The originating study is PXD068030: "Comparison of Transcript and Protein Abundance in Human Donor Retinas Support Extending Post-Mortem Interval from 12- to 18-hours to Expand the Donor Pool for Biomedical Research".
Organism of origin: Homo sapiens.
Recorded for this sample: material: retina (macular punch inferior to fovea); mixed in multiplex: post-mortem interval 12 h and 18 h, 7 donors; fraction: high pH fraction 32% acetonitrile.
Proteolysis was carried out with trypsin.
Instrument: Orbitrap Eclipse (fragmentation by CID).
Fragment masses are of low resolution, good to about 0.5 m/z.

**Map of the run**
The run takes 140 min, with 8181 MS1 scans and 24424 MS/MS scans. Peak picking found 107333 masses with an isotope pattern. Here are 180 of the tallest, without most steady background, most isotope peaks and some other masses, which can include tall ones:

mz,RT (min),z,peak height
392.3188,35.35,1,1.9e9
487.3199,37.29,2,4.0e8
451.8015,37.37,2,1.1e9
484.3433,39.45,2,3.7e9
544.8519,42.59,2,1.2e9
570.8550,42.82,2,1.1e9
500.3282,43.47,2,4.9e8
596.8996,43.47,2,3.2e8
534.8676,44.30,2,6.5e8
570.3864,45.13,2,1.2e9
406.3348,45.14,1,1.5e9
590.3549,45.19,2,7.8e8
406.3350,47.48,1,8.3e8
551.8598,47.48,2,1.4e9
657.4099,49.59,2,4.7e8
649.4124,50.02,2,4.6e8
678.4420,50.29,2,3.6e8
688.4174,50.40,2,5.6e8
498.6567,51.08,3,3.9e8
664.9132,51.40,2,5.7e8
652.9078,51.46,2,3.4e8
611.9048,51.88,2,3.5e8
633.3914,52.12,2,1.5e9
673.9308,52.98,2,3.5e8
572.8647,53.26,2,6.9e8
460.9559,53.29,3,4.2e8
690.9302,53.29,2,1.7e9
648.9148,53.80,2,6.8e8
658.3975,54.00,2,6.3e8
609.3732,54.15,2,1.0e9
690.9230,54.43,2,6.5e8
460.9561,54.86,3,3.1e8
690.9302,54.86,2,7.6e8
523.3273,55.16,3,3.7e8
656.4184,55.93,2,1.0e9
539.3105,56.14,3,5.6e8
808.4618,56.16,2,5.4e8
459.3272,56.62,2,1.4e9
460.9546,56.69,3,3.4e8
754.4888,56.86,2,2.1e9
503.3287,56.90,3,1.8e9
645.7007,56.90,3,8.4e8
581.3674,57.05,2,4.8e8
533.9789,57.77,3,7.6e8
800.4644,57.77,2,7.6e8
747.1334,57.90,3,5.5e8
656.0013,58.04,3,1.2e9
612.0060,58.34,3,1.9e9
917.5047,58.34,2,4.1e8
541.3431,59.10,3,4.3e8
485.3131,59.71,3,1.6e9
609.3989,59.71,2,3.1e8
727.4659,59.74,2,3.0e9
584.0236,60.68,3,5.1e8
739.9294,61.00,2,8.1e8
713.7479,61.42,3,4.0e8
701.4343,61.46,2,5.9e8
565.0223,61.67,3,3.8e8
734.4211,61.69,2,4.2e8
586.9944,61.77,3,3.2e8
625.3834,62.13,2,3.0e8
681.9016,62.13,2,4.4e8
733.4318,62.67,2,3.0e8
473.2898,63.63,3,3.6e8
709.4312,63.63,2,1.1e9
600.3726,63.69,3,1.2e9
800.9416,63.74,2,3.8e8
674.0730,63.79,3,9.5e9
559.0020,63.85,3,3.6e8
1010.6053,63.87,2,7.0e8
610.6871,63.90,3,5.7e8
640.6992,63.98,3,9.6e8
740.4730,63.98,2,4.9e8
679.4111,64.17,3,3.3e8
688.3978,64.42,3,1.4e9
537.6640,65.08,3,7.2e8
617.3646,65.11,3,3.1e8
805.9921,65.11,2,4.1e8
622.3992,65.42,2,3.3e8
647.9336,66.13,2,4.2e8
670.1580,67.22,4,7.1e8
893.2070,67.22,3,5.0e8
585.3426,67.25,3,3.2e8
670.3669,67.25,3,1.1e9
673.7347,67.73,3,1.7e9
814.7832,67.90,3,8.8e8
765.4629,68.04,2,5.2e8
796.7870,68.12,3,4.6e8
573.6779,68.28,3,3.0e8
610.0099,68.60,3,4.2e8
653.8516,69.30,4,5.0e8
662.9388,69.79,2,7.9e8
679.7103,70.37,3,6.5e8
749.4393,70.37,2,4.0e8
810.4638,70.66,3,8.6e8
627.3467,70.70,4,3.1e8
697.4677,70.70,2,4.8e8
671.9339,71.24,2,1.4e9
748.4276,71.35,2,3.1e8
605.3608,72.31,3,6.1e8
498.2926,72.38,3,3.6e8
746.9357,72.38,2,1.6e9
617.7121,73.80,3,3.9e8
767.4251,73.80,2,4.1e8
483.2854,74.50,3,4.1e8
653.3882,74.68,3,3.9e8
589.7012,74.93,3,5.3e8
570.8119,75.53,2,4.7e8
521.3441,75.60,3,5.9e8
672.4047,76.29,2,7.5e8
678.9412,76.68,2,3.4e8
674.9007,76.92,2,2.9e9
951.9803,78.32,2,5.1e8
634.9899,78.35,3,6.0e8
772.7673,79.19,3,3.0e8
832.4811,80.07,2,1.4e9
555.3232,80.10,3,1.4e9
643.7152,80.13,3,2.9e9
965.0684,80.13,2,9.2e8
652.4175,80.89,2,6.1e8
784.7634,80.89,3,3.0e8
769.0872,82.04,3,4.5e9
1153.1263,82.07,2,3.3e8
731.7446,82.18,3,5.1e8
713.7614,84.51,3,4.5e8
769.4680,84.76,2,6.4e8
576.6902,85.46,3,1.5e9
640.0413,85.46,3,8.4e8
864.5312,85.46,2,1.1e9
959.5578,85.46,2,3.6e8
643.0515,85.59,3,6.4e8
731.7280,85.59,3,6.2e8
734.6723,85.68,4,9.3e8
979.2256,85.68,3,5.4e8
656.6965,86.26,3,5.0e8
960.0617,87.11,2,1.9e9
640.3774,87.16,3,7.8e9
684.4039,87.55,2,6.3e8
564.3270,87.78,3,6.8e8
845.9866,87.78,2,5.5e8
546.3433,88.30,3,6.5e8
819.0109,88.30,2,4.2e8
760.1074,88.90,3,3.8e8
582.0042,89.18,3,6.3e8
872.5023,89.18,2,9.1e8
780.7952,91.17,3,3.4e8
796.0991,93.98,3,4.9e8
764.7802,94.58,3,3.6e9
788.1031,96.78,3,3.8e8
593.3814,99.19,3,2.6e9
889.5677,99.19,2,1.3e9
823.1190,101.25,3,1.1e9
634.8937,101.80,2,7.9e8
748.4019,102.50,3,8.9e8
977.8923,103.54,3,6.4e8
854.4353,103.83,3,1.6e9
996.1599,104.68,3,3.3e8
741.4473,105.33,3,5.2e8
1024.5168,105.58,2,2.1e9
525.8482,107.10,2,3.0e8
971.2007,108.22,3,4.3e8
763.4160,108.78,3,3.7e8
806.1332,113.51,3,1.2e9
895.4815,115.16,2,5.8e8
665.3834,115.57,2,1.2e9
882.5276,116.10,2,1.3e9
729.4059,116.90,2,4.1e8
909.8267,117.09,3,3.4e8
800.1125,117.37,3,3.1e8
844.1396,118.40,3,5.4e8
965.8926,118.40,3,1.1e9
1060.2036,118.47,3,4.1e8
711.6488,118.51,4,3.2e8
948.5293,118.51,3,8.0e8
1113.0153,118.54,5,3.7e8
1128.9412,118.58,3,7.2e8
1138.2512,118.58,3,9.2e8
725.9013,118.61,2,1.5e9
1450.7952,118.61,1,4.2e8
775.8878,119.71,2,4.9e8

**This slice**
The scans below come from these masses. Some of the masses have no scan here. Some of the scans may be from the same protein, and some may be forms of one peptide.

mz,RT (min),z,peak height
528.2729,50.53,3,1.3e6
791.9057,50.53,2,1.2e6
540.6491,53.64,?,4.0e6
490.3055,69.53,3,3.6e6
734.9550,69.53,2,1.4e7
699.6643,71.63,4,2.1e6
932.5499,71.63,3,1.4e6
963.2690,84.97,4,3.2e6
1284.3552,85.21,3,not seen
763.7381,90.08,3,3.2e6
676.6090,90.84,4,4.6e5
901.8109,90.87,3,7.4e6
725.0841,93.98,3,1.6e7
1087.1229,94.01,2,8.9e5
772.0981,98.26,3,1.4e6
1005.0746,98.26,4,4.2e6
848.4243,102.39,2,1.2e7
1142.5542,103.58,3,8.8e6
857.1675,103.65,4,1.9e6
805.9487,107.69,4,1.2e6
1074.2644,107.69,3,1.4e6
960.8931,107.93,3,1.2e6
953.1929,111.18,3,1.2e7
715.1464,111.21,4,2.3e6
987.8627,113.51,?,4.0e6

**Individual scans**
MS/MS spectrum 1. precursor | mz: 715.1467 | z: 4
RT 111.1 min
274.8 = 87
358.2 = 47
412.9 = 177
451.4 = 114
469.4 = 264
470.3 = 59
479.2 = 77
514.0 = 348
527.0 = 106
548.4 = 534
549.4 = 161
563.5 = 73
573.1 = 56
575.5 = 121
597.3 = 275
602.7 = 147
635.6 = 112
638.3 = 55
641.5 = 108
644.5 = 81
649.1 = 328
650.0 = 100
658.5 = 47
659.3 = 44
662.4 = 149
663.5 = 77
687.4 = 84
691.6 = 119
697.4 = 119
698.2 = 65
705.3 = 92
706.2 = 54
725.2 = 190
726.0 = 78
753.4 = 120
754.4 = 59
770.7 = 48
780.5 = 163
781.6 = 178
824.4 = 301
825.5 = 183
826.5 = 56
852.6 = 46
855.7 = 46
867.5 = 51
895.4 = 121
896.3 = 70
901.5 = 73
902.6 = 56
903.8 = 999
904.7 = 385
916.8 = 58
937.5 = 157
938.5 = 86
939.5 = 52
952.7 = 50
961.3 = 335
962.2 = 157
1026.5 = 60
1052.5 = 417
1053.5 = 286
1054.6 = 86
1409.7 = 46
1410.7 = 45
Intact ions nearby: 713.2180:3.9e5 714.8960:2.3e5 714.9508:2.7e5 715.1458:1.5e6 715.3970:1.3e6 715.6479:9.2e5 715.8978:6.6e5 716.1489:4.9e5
What each peak is: y2 2+ (274.8); b5 2+ (412.9); y1 (451.4); b6 2+ (469.4); y6 2+ (514.0); b7 2+ (527.0); y2 (548.4); y2 isotope (549.4); y7 2+ (563.5); b8 2+ (575.5); b3 (638.3); y3-H2O (644.5); b9 2+ (649.1); y3 (662.4); y3 isotope (663.5); b10 2+ (705.3); y10 2+ (725.2); b4 (753.4); b4 isotope (754.4); y11 2+ (781.6); b5 (824.4); y4 (825.5); y4 isotope (826.5); y13 2+ (903.8); b14 2+ (916.8); b6 (937.5); b6 isotope (938.5); y14 2+ (961.3); y6 (1026.5); b7 (1052.5); b7 isotope (1053.5); b10 (1409.7); b10 isotope (1410.7)
Leading candidate: (tmtpro)-EGFDALDPFIPILVSNYNPK(tmtpro)
Confidence in the match: high
Other possibilities: none
Source protein: Small ribosomal subunit protein mS29 (DAP3, P51398)

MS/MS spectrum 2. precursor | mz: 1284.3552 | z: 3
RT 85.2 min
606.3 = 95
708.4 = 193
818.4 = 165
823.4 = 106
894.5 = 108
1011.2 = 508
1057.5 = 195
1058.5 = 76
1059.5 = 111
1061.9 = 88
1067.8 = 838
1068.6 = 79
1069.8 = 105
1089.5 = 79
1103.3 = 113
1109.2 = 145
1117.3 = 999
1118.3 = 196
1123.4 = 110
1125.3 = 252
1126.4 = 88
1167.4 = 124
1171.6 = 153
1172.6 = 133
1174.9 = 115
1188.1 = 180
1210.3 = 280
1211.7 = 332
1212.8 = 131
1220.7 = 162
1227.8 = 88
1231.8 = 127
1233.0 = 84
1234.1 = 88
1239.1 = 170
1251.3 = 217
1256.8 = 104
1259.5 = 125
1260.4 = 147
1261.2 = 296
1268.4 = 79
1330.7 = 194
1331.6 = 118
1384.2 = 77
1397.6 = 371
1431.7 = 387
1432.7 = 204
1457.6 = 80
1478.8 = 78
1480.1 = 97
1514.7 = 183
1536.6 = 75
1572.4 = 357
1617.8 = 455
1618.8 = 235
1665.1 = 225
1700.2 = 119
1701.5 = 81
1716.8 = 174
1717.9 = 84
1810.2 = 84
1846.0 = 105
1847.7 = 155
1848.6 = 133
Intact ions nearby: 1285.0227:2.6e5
What each peak is: b5 2+ (606.3); y4 (708.4); y5 (823.4); y6 (894.5); b13 2+ (1011.2); y7 (1057.5); y7 isotope (1058.5); b14 2+ (1067.8); b15 2+ (1117.3); b16 2+ (1210.3); b5 (1211.7); b5 isotope (1212.8); y9 (1259.5); y10 (1330.7); y10 isotope (1331.6); b20 2+ (1397.6); y11 (1431.7); y11 isotope (1432.7); b21 2+ (1478.8); b22 2+ (1514.7); y23 2+ (1536.6); y12 (1617.8); y12 isotope (1618.8); b25 2+ (1665.1); y13 (1716.8); y13 isotope (1717.9)
Leading candidate: (tmtpro)-TMELK(tmtpro)PLNVSNNALVWTASDYADGEAK(tmtpro) isolated at M+1
Confidence in the match: low
Other possibilities: (tmtpro)-TMELK(tmtpro)PLN(deam)VSNNALVWTASDYADGEAK(tmtpro) [very low]; (tmtpro)-TMELK(tmtpro)PLNVSN(deam)NALVWTASDYADGEAK(tmtpro) [very low]; (tmtpro)-TMELK(tmtpro)PLNVSNN(deam)ALVWTASDYADGEAK(tmtpro) [very low]
Source protein: E3 SUMO-protein ligase RanBP2 (RANBP2, P49792), if the peptide is right

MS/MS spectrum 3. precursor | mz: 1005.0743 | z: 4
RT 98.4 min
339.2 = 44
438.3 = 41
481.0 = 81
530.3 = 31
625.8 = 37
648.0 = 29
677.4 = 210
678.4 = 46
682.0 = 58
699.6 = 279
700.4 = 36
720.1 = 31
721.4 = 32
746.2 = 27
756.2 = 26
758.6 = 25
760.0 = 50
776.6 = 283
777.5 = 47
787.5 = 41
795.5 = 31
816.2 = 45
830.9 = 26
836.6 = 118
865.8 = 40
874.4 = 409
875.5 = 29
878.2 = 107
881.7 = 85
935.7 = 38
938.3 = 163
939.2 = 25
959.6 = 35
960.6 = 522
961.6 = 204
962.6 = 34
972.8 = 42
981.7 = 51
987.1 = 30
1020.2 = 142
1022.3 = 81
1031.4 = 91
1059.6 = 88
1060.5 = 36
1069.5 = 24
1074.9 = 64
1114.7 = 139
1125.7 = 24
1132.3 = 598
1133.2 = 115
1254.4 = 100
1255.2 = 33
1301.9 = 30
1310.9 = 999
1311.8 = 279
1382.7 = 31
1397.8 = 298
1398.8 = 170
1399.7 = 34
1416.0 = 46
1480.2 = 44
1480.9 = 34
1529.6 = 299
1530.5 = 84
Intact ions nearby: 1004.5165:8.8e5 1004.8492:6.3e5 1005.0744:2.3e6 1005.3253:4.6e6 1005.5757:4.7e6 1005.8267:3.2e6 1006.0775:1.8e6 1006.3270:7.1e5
What each peak is: y3 2+ (339.2); y6 2+ (481.0); b7 2+ (648.0); y3 (677.4); y3 isotope (678.4); y10 2+ (699.6); b9 2+ (720.1); b2-H2O or b10 2+ (776.6); y13 2+ (878.2); b12 2+ (881.7); y14 2+ (935.7); b13 2+ (938.3); y6 (960.6); y6 isotope (961.6); b14 2+ (981.7); b15-H2O 2+ (1022.3); b15 2+ (1031.4); y7 (1059.6); y7 isotope (1060.5); b16 2+ (1074.9); b17 2+ (1132.3); b19 2+ (1254.4); b20 2+ (1310.9); y10 (1397.8); y10 isotope (1398.8); b22 2+ (1416.0); b23 2+ (1480.2); b24 2+ (1529.6)
Leading candidate: (tmtpro)-K(tmtpro)GGQTVDSGLPLLSVSDPFIPLQVPDAPEK(tmtpro)
Confidence in the match: high
Other possibilities: none
Source protein: AP2-associated protein kinase 1 (AAK1, Q2M2I8)

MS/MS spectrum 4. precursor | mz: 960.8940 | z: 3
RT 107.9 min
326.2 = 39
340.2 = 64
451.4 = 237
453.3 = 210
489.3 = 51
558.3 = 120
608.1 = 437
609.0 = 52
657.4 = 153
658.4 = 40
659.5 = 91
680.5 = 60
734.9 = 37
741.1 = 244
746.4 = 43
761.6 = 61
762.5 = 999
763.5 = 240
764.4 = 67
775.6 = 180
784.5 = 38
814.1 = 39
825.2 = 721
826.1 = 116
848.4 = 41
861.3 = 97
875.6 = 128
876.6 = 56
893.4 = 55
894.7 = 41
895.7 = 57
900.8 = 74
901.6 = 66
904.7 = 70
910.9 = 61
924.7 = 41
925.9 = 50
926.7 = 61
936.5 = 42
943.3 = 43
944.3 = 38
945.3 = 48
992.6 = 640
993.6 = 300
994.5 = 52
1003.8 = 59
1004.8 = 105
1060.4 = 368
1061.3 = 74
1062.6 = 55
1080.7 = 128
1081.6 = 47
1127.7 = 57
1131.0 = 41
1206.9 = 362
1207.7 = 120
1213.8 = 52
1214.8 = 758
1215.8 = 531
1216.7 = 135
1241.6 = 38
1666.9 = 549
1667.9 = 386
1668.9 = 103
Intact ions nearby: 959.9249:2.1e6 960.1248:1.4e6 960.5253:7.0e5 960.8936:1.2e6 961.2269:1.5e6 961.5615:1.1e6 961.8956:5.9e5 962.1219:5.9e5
What each peak is: y1 (451.4); y8 2+ (608.1); y9 2+ (657.4); b9 2+ (659.5); b10 2+ (741.1); b4 (746.4); y4 (762.5); y4 isotope (763.5); b11-H2O 2+ (775.6); b11 2+ (784.5); b12-H2O 2+ (825.2); y5 (875.6); b5 (893.4); y14 2+ (945.3); b6 (992.6); b6 isotope (993.6); b15 2+ (1003.8); y6 (1004.8); b16 2+ (1060.4); b19-H2O 2+ (1206.9); y8 (1214.8); b12 (1666.9); b12 isotope (1667.9)
Leading candidate: (tmtpro)-QLAEFVPLDYSVPIEIPTIK(tmtpro)
Confidence in the match: fairly high
Other possibilities: none
Source protein: Large ribosomal subunit protein mL65 (MRPS30, Q9NP92)

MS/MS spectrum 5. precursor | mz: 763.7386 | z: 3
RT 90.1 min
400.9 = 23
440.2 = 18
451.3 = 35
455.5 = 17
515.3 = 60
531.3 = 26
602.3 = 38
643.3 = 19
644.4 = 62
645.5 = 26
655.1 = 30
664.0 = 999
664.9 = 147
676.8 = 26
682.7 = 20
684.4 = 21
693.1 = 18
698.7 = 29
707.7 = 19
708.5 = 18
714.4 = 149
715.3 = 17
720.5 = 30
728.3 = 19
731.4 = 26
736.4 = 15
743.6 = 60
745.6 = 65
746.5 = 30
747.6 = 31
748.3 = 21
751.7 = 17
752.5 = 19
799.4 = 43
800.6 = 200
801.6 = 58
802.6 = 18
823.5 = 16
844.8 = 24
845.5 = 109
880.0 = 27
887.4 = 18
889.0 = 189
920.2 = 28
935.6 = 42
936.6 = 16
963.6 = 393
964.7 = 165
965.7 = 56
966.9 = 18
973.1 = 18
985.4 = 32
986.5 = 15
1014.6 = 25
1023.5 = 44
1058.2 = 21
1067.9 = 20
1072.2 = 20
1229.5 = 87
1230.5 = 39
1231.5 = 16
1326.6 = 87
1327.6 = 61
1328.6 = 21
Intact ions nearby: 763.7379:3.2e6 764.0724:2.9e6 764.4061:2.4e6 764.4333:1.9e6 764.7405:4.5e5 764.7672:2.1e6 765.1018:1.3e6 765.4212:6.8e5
What each peak is: b2 (531.3); b3 (644.4); b3 isotope (645.5); y10 2+ (664.0); y5 (684.4); b4 (743.6); y11 2+ (745.6); y6 (799.4); b5 (800.6); b5 isotope (801.6); y14 2+ (880.0); a6 (935.6); b6 (963.6); b6 isotope (964.7); y7 (985.4); y7 isotope (986.5); b15 2+ (1058.2); y9 (1229.5); y9 isotope (1230.5); y10 (1326.6); y10 isotope (1327.6)
Leading candidate: (tmtpro)-ILLVGYPPFWDEDQHR
Confidence in the match: high
Other possibilities: none
Source protein: Calcium/calmodulin-dependent protein kinase type II subunit delta (CAMK2D, Q13557) (or a close relative)

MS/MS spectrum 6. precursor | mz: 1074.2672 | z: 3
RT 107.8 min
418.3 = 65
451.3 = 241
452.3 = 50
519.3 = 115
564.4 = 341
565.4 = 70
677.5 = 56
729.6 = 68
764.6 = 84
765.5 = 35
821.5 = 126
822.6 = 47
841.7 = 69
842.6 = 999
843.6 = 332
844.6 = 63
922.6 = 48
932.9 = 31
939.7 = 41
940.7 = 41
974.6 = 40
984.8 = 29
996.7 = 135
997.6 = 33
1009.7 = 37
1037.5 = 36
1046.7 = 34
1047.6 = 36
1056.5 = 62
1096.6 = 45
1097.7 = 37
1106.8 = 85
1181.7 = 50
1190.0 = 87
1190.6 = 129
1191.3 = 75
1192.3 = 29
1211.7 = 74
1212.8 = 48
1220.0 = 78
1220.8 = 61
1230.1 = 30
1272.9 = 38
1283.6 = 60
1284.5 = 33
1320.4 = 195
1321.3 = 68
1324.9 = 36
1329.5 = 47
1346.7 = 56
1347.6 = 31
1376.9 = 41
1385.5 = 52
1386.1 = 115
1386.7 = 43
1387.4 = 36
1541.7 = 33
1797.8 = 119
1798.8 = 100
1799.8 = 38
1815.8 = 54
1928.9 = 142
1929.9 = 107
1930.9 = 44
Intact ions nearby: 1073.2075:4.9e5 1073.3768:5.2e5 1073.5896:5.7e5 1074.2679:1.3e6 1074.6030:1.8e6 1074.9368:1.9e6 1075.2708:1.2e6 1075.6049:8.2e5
What each peak is: b1 (418.3); y1 (451.3); y1 isotope (452.3); b2 (519.3); y2 (564.4); y2 isotope (565.4); y3 (677.5); b4 (729.6); y4 (764.6); y4 isotope (765.5); y5 (821.5); y5 isotope (822.6); b5 (842.6); b5 isotope (843.6); y6 (922.6); b6 (939.7); b16-H2O 2+ (996.7); y7 (1009.7); y8 (1096.6); b18 2+ (1106.8); y20 2+ (1190.0); y9 (1211.7); y9 isotope (1212.8); b22 2+ (1272.9); b23-H2O 2+ (1320.4); b24 2+ (1386.1)
Leading candidate: (tmtpro)-LTPLLPPPLTDMDSTLDSSTGSLLK(tmtpro)
Confidence in the match: high
Other possibilities: none
Source protein: Inner nuclear membrane protein Man1 (LEMD3, Q9Y2U8)

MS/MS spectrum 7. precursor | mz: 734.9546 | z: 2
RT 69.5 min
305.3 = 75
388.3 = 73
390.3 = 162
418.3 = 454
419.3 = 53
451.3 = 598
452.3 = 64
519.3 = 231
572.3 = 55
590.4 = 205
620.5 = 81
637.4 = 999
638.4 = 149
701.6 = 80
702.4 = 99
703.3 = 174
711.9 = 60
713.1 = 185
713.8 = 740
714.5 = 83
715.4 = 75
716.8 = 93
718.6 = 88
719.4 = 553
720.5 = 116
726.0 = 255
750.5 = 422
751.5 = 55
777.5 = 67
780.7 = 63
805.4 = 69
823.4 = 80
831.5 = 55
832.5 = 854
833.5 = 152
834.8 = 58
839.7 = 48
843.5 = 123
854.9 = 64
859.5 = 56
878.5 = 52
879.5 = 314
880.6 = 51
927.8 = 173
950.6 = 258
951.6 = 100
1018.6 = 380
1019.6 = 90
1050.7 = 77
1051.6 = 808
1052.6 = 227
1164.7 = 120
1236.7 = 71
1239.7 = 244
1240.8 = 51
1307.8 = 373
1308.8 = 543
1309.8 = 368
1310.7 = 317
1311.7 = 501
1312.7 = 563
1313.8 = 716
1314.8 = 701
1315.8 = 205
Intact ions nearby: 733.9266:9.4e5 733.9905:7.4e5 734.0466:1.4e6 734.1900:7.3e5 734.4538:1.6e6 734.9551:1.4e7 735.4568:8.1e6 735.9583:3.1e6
What each peak is: a1 (390.3); b1 (418.3); b1 isotope (419.3); y1 (451.3); y1 isotope (452.3); b2 (519.3); b3-H2O (572.3); b3 (590.4); y2 (637.4); y2 isotope (638.4); b4 (719.4); b4 isotope (720.5); p-H2O 2+ (726.0); y3 (750.5); y3 isotope (751.5); b5 (832.5); b5 isotope (833.5); y4 (879.5); y4 isotope (880.6); y5 (950.6); y5 isotope (951.6); b6 (1018.6); b6 isotope (1019.6); y6 (1051.6); y6 isotope (1052.6)
Leading candidate: (tmtpro)-LTAEIWK(tmtpro)
Confidence in the match: high
Other possibilities: none
Source protein: Myosin-14 (MYH14, Q7Z406)

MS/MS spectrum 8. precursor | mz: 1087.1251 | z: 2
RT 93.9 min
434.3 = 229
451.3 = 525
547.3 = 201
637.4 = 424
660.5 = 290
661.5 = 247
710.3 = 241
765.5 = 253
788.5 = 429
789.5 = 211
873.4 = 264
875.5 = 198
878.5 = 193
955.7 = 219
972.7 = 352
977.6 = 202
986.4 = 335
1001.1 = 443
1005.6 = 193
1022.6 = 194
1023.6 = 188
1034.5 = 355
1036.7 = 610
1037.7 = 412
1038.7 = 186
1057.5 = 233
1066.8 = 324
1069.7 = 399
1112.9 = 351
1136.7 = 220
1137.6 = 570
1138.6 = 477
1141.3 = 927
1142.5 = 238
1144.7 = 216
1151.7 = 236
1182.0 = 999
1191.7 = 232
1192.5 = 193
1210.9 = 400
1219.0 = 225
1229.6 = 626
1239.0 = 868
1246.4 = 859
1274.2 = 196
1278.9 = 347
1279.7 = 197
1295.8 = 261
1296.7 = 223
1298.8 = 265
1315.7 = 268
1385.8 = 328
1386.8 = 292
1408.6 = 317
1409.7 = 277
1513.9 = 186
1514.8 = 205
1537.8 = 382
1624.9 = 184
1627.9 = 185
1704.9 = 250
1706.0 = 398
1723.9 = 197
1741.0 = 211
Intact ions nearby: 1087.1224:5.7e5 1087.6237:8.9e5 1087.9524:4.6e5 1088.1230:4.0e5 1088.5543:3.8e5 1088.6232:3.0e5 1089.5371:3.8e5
What each peak is: b1 (434.3); y1 (451.3); b2 (547.3); y3 (637.4); b3 (660.5); y4 (765.5); b4 (788.5); b4 isotope (789.5); b5 (875.5); y5 (878.5); b6-NH3 (1005.6); b6 (1022.6); y7 (1036.7); y7 isotope (1037.7); b7 (1137.6); b7 isotope (1138.6); y8 (1151.7); y9 (1298.8); y10 (1385.8); y10 isotope (1386.8); b10 (1408.6); b10 isotope (1409.7); y11 (1513.9); y11 isotope (1514.8); b13-H2O (1704.9)
Leading candidate: (tmtpro)-ELLQSFDSALQSVK(tmtpro)
Confidence in the match: high
Other possibilities: none
Source protein: E3 SUMO-protein ligase RanBP2 (RANBP2, P49792)

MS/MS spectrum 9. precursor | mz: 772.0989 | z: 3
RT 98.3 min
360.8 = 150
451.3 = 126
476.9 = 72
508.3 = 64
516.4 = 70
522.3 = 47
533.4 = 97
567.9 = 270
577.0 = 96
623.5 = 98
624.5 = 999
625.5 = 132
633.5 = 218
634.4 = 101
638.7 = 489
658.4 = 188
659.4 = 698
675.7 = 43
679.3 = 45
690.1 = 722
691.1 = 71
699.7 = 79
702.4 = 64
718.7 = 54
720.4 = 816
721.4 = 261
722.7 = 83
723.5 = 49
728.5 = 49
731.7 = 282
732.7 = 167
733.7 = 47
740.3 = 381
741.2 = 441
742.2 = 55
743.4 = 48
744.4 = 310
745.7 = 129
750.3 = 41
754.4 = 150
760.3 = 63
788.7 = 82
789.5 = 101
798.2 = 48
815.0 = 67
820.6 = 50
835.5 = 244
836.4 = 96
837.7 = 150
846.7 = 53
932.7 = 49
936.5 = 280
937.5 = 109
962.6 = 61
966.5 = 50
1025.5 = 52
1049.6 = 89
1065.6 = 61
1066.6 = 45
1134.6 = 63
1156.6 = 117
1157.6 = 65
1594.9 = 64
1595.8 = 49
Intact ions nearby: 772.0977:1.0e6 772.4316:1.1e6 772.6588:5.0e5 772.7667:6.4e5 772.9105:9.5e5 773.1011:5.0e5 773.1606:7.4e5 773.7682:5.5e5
What each peak is: y4 2+ (360.8); y1 (451.3); y2 (508.3); y7-H2O 2+ (516.4); b6 2+ (533.4); b7-H2O 2+ (567.9); b7 2+ (577.0); y3 (623.5); b8-H2O 2+ (624.5); b8 2+ (633.5); b9 2+ (690.1); y4-H2O (702.4); y4 (720.4); y4 isotope (721.4); b10-H2O 2+ (731.7); b10 2+ (740.3); y11-H2O 2+ (754.4); b4 (789.5); b11 2+ (798.2); y5 (835.5); y5 isotope (836.4); b12-H2O 2+ (837.7); b12 2+ (846.7); b14 2+ (932.7); y6 (936.5); y6 isotope (937.5); y7 (1049.6); b6 (1065.6); b6 isotope (1066.6); b7-H2O (1134.6); b11 (1594.9); b11 isotope (1595.8)
Leading candidate: (tmtpro)-NIQEYLSILTDPDGK(tmtpro)
Confidence in the match: high
Other possibilities: none
Source protein: Apolipoprotein B-100 (APOB, P04114)

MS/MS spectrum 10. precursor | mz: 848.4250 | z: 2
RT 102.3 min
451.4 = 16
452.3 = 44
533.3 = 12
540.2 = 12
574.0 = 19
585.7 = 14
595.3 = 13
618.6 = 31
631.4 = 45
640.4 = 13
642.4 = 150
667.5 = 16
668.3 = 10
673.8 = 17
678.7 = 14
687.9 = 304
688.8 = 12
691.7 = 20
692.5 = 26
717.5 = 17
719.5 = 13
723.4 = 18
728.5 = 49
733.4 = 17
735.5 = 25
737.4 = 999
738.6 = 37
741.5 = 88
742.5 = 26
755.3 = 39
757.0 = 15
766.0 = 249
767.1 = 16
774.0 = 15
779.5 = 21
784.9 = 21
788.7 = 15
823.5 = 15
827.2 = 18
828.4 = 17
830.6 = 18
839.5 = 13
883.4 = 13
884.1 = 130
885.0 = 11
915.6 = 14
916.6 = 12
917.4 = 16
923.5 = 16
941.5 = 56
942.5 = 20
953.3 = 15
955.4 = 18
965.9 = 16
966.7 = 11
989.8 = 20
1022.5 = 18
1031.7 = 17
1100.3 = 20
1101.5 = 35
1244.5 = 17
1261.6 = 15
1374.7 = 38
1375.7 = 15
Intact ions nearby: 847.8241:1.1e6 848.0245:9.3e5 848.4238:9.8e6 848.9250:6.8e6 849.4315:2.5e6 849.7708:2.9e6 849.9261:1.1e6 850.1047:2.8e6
What each peak is: b1 (452.3); b4 (741.5); b4 isotope (742.5); y6 (755.3); b6 (941.5); b6 isotope (942.5); b7 (1101.5); b9 (1374.7); b9 isotope (1375.7)
Leading candidate: (tmtpro)-FSTTSLC(cam)C(cam)LVGF
Confidence in the match: fairly high
Other possibilities: none
Source protein: Transmembrane protein 201 (TMEM201, Q5SNT2)

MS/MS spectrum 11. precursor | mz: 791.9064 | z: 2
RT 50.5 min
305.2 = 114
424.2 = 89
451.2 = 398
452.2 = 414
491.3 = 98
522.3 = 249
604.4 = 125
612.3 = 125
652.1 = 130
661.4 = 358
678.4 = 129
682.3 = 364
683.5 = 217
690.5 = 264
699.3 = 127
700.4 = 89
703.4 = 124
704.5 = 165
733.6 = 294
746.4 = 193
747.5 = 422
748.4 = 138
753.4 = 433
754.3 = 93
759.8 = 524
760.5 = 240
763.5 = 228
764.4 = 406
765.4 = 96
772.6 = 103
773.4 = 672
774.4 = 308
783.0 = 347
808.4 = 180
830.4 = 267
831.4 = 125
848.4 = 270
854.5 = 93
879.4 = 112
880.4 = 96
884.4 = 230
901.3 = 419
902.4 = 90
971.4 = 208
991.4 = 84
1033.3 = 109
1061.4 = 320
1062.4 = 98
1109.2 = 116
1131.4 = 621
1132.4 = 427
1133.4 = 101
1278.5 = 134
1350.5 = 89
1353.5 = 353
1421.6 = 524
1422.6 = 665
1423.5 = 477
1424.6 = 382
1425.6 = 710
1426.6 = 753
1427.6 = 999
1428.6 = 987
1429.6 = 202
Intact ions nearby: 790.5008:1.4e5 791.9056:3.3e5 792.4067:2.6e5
What each peak is: a1 (424.2); y1 (451.2); b1 (452.2); y2 (522.3); b2 (612.3); y3 (682.3); b3 (699.3); y4 (753.4); y4 isotope (754.3); p-H2O 2+ (783.0); b4 (830.4); b4 isotope (831.4); y5 (884.4); b5 (901.3); b5 isotope (902.4); y6 (971.4); a6 (1033.3); b6 (1061.4); b6 isotope (1062.4); y7 (1131.4)
Leading candidate: (tmtpro)-FC(cam)SMAC(cam)AK(tmtpro)
Confidence in the match: high
Other possibilities: none
Source protein: Polyhomeotic-like protein 2 (PHC2, Q8IXK0)

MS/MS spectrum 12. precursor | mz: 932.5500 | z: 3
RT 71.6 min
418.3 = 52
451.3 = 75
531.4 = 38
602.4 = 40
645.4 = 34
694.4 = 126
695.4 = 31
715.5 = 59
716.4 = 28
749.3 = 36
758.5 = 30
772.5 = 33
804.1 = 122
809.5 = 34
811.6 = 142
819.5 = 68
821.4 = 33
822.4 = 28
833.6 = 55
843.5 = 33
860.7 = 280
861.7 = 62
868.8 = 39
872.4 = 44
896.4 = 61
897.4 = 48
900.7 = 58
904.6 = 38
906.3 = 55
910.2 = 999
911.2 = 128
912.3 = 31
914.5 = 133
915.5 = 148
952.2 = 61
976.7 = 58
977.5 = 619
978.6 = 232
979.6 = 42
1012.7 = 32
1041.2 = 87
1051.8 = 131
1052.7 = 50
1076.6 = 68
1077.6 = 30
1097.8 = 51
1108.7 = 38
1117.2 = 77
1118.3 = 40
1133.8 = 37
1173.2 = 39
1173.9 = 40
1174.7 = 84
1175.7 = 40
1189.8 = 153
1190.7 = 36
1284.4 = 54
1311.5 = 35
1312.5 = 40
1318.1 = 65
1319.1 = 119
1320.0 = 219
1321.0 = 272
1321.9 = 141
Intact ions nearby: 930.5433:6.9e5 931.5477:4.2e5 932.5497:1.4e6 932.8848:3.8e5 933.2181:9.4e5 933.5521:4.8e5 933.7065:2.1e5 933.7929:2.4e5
What each peak is: b1 (418.3); y1 (451.3); b2 (531.4); b3 (602.4); y3 (694.4); y3 isotope (695.4); b4 (715.5); b4 isotope (716.4); b5 (772.5); b10 2+ (804.1); y4 (809.5); y9 2+ (811.6); b6 (843.5); b11 2+ (860.7); b12 2+ (910.2); y6 (977.5); y6 isotope (978.6); y13 2+ (1012.7); y14 2+ (1041.2); b15 2+ (1051.8); y7 (1076.6); y7 isotope (1077.6); y15 2+ (1097.8); b16 2+ (1108.7); b17 2+ (1173.2); b9 (1174.7); b9 isotope (1175.7); y17 2+ or y8 (1189.8)
Leading candidate: (tmtpro)-ILAIGASEDK(tmtpro)LVPADNEK(tmtpro)
Confidence in the match: high
Other possibilities: none
Source protein: Dihydrolipoyllysine-residue acetyltransferase component of pyruvate dehydrogenase complex, mitochondrial (DLAT, P10515)

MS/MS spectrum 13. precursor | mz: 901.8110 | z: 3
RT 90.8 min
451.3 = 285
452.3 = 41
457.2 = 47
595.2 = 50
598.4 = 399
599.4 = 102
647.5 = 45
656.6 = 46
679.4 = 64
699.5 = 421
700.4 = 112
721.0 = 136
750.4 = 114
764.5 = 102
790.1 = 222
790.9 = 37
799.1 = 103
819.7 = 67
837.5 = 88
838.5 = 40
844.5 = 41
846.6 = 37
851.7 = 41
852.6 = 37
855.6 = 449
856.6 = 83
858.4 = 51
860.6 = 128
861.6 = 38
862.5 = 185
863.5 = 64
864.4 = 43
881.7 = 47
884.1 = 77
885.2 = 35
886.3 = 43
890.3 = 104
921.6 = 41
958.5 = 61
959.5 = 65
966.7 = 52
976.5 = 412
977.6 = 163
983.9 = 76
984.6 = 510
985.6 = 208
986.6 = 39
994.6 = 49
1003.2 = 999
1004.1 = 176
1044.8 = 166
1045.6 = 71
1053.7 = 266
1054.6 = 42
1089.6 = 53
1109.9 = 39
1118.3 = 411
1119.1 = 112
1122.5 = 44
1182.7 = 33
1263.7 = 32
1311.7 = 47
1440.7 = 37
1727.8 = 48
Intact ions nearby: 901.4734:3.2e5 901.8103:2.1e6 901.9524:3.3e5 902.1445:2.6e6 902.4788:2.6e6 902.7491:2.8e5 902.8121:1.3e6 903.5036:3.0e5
What each peak is: y1 (451.3); y1 isotope (452.3); y2 (598.4); y2 isotope (599.4); b9-H2O 2+ (647.5); b9 2+ (656.6); b3 (679.4); y3 (699.5); y3 isotope (700.4); b10 2+ (721.0); b4 (750.4); b11 2+ (764.5); b12-H2O 2+ (799.1); b5 (837.5); b5 isotope (838.5); y4-H2O (844.5); b13-H2O 2+ (855.6); y12 2+ (860.6); y4 (862.5); y4 isotope (863.5); b14 2+ (921.6); y5-H2O (958.5); y5-NH3 (959.5); y5 (976.5); b6 (984.6); b6 isotope (985.6); b15 2+ (1003.2); b16-H2O 2+ (1044.8); b16 2+ (1053.7); y6 (1089.6); b17-H2O 2+ (1118.3); b8 (1182.7); y8 (1263.7); b9 (1311.7); b10 (1440.7); b13 (1727.8)
Leading candidate: (tmtpro)-NLFASFPTEESSINYTFK(tmtpro)
Confidence in the match: high
Other possibilities: none
Source protein: E3 SUMO-protein ligase RanBP2 (RANBP2, P49792)

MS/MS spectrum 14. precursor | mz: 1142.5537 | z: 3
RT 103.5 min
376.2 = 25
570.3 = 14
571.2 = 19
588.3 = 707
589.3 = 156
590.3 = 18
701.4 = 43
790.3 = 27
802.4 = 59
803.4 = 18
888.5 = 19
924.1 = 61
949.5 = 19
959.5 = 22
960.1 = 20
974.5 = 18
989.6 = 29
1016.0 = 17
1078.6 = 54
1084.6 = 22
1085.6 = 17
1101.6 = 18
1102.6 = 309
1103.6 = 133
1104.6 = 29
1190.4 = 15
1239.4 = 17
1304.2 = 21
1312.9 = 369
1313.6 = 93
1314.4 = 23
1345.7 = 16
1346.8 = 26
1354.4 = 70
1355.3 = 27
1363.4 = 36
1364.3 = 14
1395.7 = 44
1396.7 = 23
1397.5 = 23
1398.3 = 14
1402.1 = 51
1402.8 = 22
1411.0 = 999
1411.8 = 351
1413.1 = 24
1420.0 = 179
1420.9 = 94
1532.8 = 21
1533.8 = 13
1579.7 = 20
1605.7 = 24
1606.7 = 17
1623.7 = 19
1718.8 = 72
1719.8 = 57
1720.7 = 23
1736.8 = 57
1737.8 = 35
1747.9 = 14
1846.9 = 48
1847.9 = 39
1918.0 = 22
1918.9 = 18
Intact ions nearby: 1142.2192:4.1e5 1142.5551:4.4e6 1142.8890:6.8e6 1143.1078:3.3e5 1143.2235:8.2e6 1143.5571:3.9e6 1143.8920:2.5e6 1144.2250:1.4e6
What each peak is: y3 (376.2); y5 (588.3); y5 isotope (589.3); y6 (701.4); y14 2+ (790.3); y7 (802.4); y7 isotope (803.4); b4 (888.5); b13 2+ (924.1); y8 (949.5); b14 2+ (959.5); b5 (989.6); b6-H2O (1084.6); b6-H2O isotope (1085.6); b6 (1102.6); b20 2+ (1312.9); b8 (1346.8); b21-H2O 2+ (1354.4); b21 2+ (1363.4); y12 (1395.7); y12 isotope (1396.7); b22-H2O 2+ (1411.0); b22 2+ (1420.0); b10 (1532.8); b10 isotope (1533.8); y14 (1579.7); b12 (1747.9); b13 (1846.9); b13 isotope (1847.9); b14 (1918.0); b14 isotope (1918.9)
Leading candidate: (tmtpro)-LC(cam)YFTLPFGESQVAIC(cam)DGNFTIPDNSR
Confidence in the match: high
Other possibilities: none
Source protein: AP2-associated protein kinase 1 (AAK1, Q2M2I8)

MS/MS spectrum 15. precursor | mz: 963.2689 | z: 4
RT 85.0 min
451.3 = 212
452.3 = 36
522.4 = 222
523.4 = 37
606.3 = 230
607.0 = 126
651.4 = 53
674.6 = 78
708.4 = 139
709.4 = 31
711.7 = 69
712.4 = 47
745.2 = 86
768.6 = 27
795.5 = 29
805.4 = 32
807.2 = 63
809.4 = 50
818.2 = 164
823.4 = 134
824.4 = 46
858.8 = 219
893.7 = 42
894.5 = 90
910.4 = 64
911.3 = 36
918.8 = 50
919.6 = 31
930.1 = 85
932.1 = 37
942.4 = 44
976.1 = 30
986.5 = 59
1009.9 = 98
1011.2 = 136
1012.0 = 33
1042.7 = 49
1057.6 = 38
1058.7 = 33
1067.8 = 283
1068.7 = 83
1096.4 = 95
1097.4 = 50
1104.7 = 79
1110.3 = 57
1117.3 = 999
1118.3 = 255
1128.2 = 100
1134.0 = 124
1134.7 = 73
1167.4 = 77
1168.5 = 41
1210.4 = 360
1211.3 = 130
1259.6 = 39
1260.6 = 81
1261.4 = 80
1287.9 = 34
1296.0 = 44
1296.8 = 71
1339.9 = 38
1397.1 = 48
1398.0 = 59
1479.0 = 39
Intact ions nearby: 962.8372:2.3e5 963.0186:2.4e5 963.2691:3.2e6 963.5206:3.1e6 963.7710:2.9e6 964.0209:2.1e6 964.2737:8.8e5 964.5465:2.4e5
What each peak is: y1 (451.3); y1 isotope (452.3); y2 (522.4); y2 isotope (523.4); b5 2+ (606.3); y3 (651.4); y4 (708.4); y4 isotope (709.4); b8 2+ (768.6); y5-H2O (805.4); b9 2+ (818.2); y5 (823.4); y5 isotope (824.4); y13 2+ (858.8); y6 (894.5); b13 2+ (1011.2); y7 (1057.6); b14 2+ (1067.8); b15 2+ (1117.3); b16 2+ (1210.4); y9 (1259.6); b17 2+ (1260.6); b19 2+ (1339.9); b21 2+ (1479.0)
Leading candidate: (tmtpro)-TMELK(tmtpro)PLNVSNNALVWTASDYADGEAK(tmtpro)
Confidence in the match: high
Other possibilities: none
Source protein: E3 SUMO-protein ligase RanBP2 (RANBP2, P49792)

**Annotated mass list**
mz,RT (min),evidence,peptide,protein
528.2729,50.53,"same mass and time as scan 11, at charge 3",(tmtpro)-FC(cam)SMAC(cam)AK(tmtpro),PHC2
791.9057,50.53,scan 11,(tmtpro)-FC(cam)SMAC(cam)AK(tmtpro),PHC2
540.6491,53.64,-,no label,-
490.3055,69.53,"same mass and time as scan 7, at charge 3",(tmtpro)-LTAEIWK(tmtpro),MYH14
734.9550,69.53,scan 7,(tmtpro)-LTAEIWK(tmtpro),MYH14
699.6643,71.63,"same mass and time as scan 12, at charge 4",(tmtpro)-ILAIGASEDK(tmtpro)LVPADNEK(tmtpro),DLAT
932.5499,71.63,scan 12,(tmtpro)-ILAIGASEDK(tmtpro)LVPADNEK(tmtpro),DLAT
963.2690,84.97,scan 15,(tmtpro)-TMELK(tmtpro)PLNVSNNALVWTASDYADGEAK(tmtpro),RANBP2
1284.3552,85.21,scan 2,(tmtpro)-TMELK(tmtpro)PLNVSNNALVWTASDYADGEAK(tmtpro) isolated at M+1 (only a guess),"RANBP2, if the peptide is right"
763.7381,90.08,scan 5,(tmtpro)-ILLVGYPPFWDEDQHR,CAMK2D (or a close relative)
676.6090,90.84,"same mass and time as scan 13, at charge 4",(tmtpro)-NLFASFPTEESSINYTFK(tmtpro),RANBP2
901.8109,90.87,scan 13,(tmtpro)-NLFASFPTEESSINYTFK(tmtpro),RANBP2
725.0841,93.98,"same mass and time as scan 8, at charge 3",(tmtpro)-ELLQSFDSALQSVK(tmtpro),RANBP2
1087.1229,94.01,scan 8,(tmtpro)-ELLQSFDSALQSVK(tmtpro),RANBP2
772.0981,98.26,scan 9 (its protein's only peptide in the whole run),(tmtpro)-NIQEYLSILTDPDGK(tmtpro),APOB (rests on one peptide)
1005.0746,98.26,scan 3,(tmtpro)-K(tmtpro)GGQTVDSGLPLLSVSDPFIPLQVPDAPEK(tmtpro),AAK1
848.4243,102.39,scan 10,(tmtpro)-FSTTSLC(cam)C(cam)LVGF,TMEM201
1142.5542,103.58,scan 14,(tmtpro)-LC(cam)YFTLPFGESQVAIC(cam)DGNFTIPDNSR,AAK1
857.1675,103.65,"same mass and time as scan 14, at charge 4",(tmtpro)-LC(cam)YFTLPFGESQVAIC(cam)DGNFTIPDNSR,AAK1
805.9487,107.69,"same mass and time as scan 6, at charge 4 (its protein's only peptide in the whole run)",(tmtpro)-LTPLLPPPLTDMDSTLDSSTGSLLK(tmtpro),LEMD3 (rests on one peptide)
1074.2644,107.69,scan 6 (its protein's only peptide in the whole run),(tmtpro)-LTPLLPPPLTDMDSTLDSSTGSLLK(tmtpro),LEMD3 (rests on one peptide)
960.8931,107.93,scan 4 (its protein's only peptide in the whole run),(tmtpro)-QLAEFVPLDYSVPIEIPTIK(tmtpro),MRPS30 (rests on one peptide)
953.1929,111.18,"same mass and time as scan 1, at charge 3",(tmtpro)-EGFDALDPFIPILVSNYNPK(tmtpro),DAP3
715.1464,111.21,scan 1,(tmtpro)-EGFDALDPFIPILVSNYNPK(tmtpro),DAP3
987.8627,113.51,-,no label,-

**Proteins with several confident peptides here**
- Scans 3 and 14: 2 peptides of AP2-associated protein kinase 1 (AAK1, Q2M2I8). These scans cover residues 255-281 and 761-790 of its 961 residues.
- Scans 8, 13 and 15: 3 peptides of E3 SUMO-protein ligase RanBP2 (RANBP2, P49792). These scans cover residues 257-270, 2595-2612 and 2990-3016 of its 3224 residues. Scan 2 may belong here too.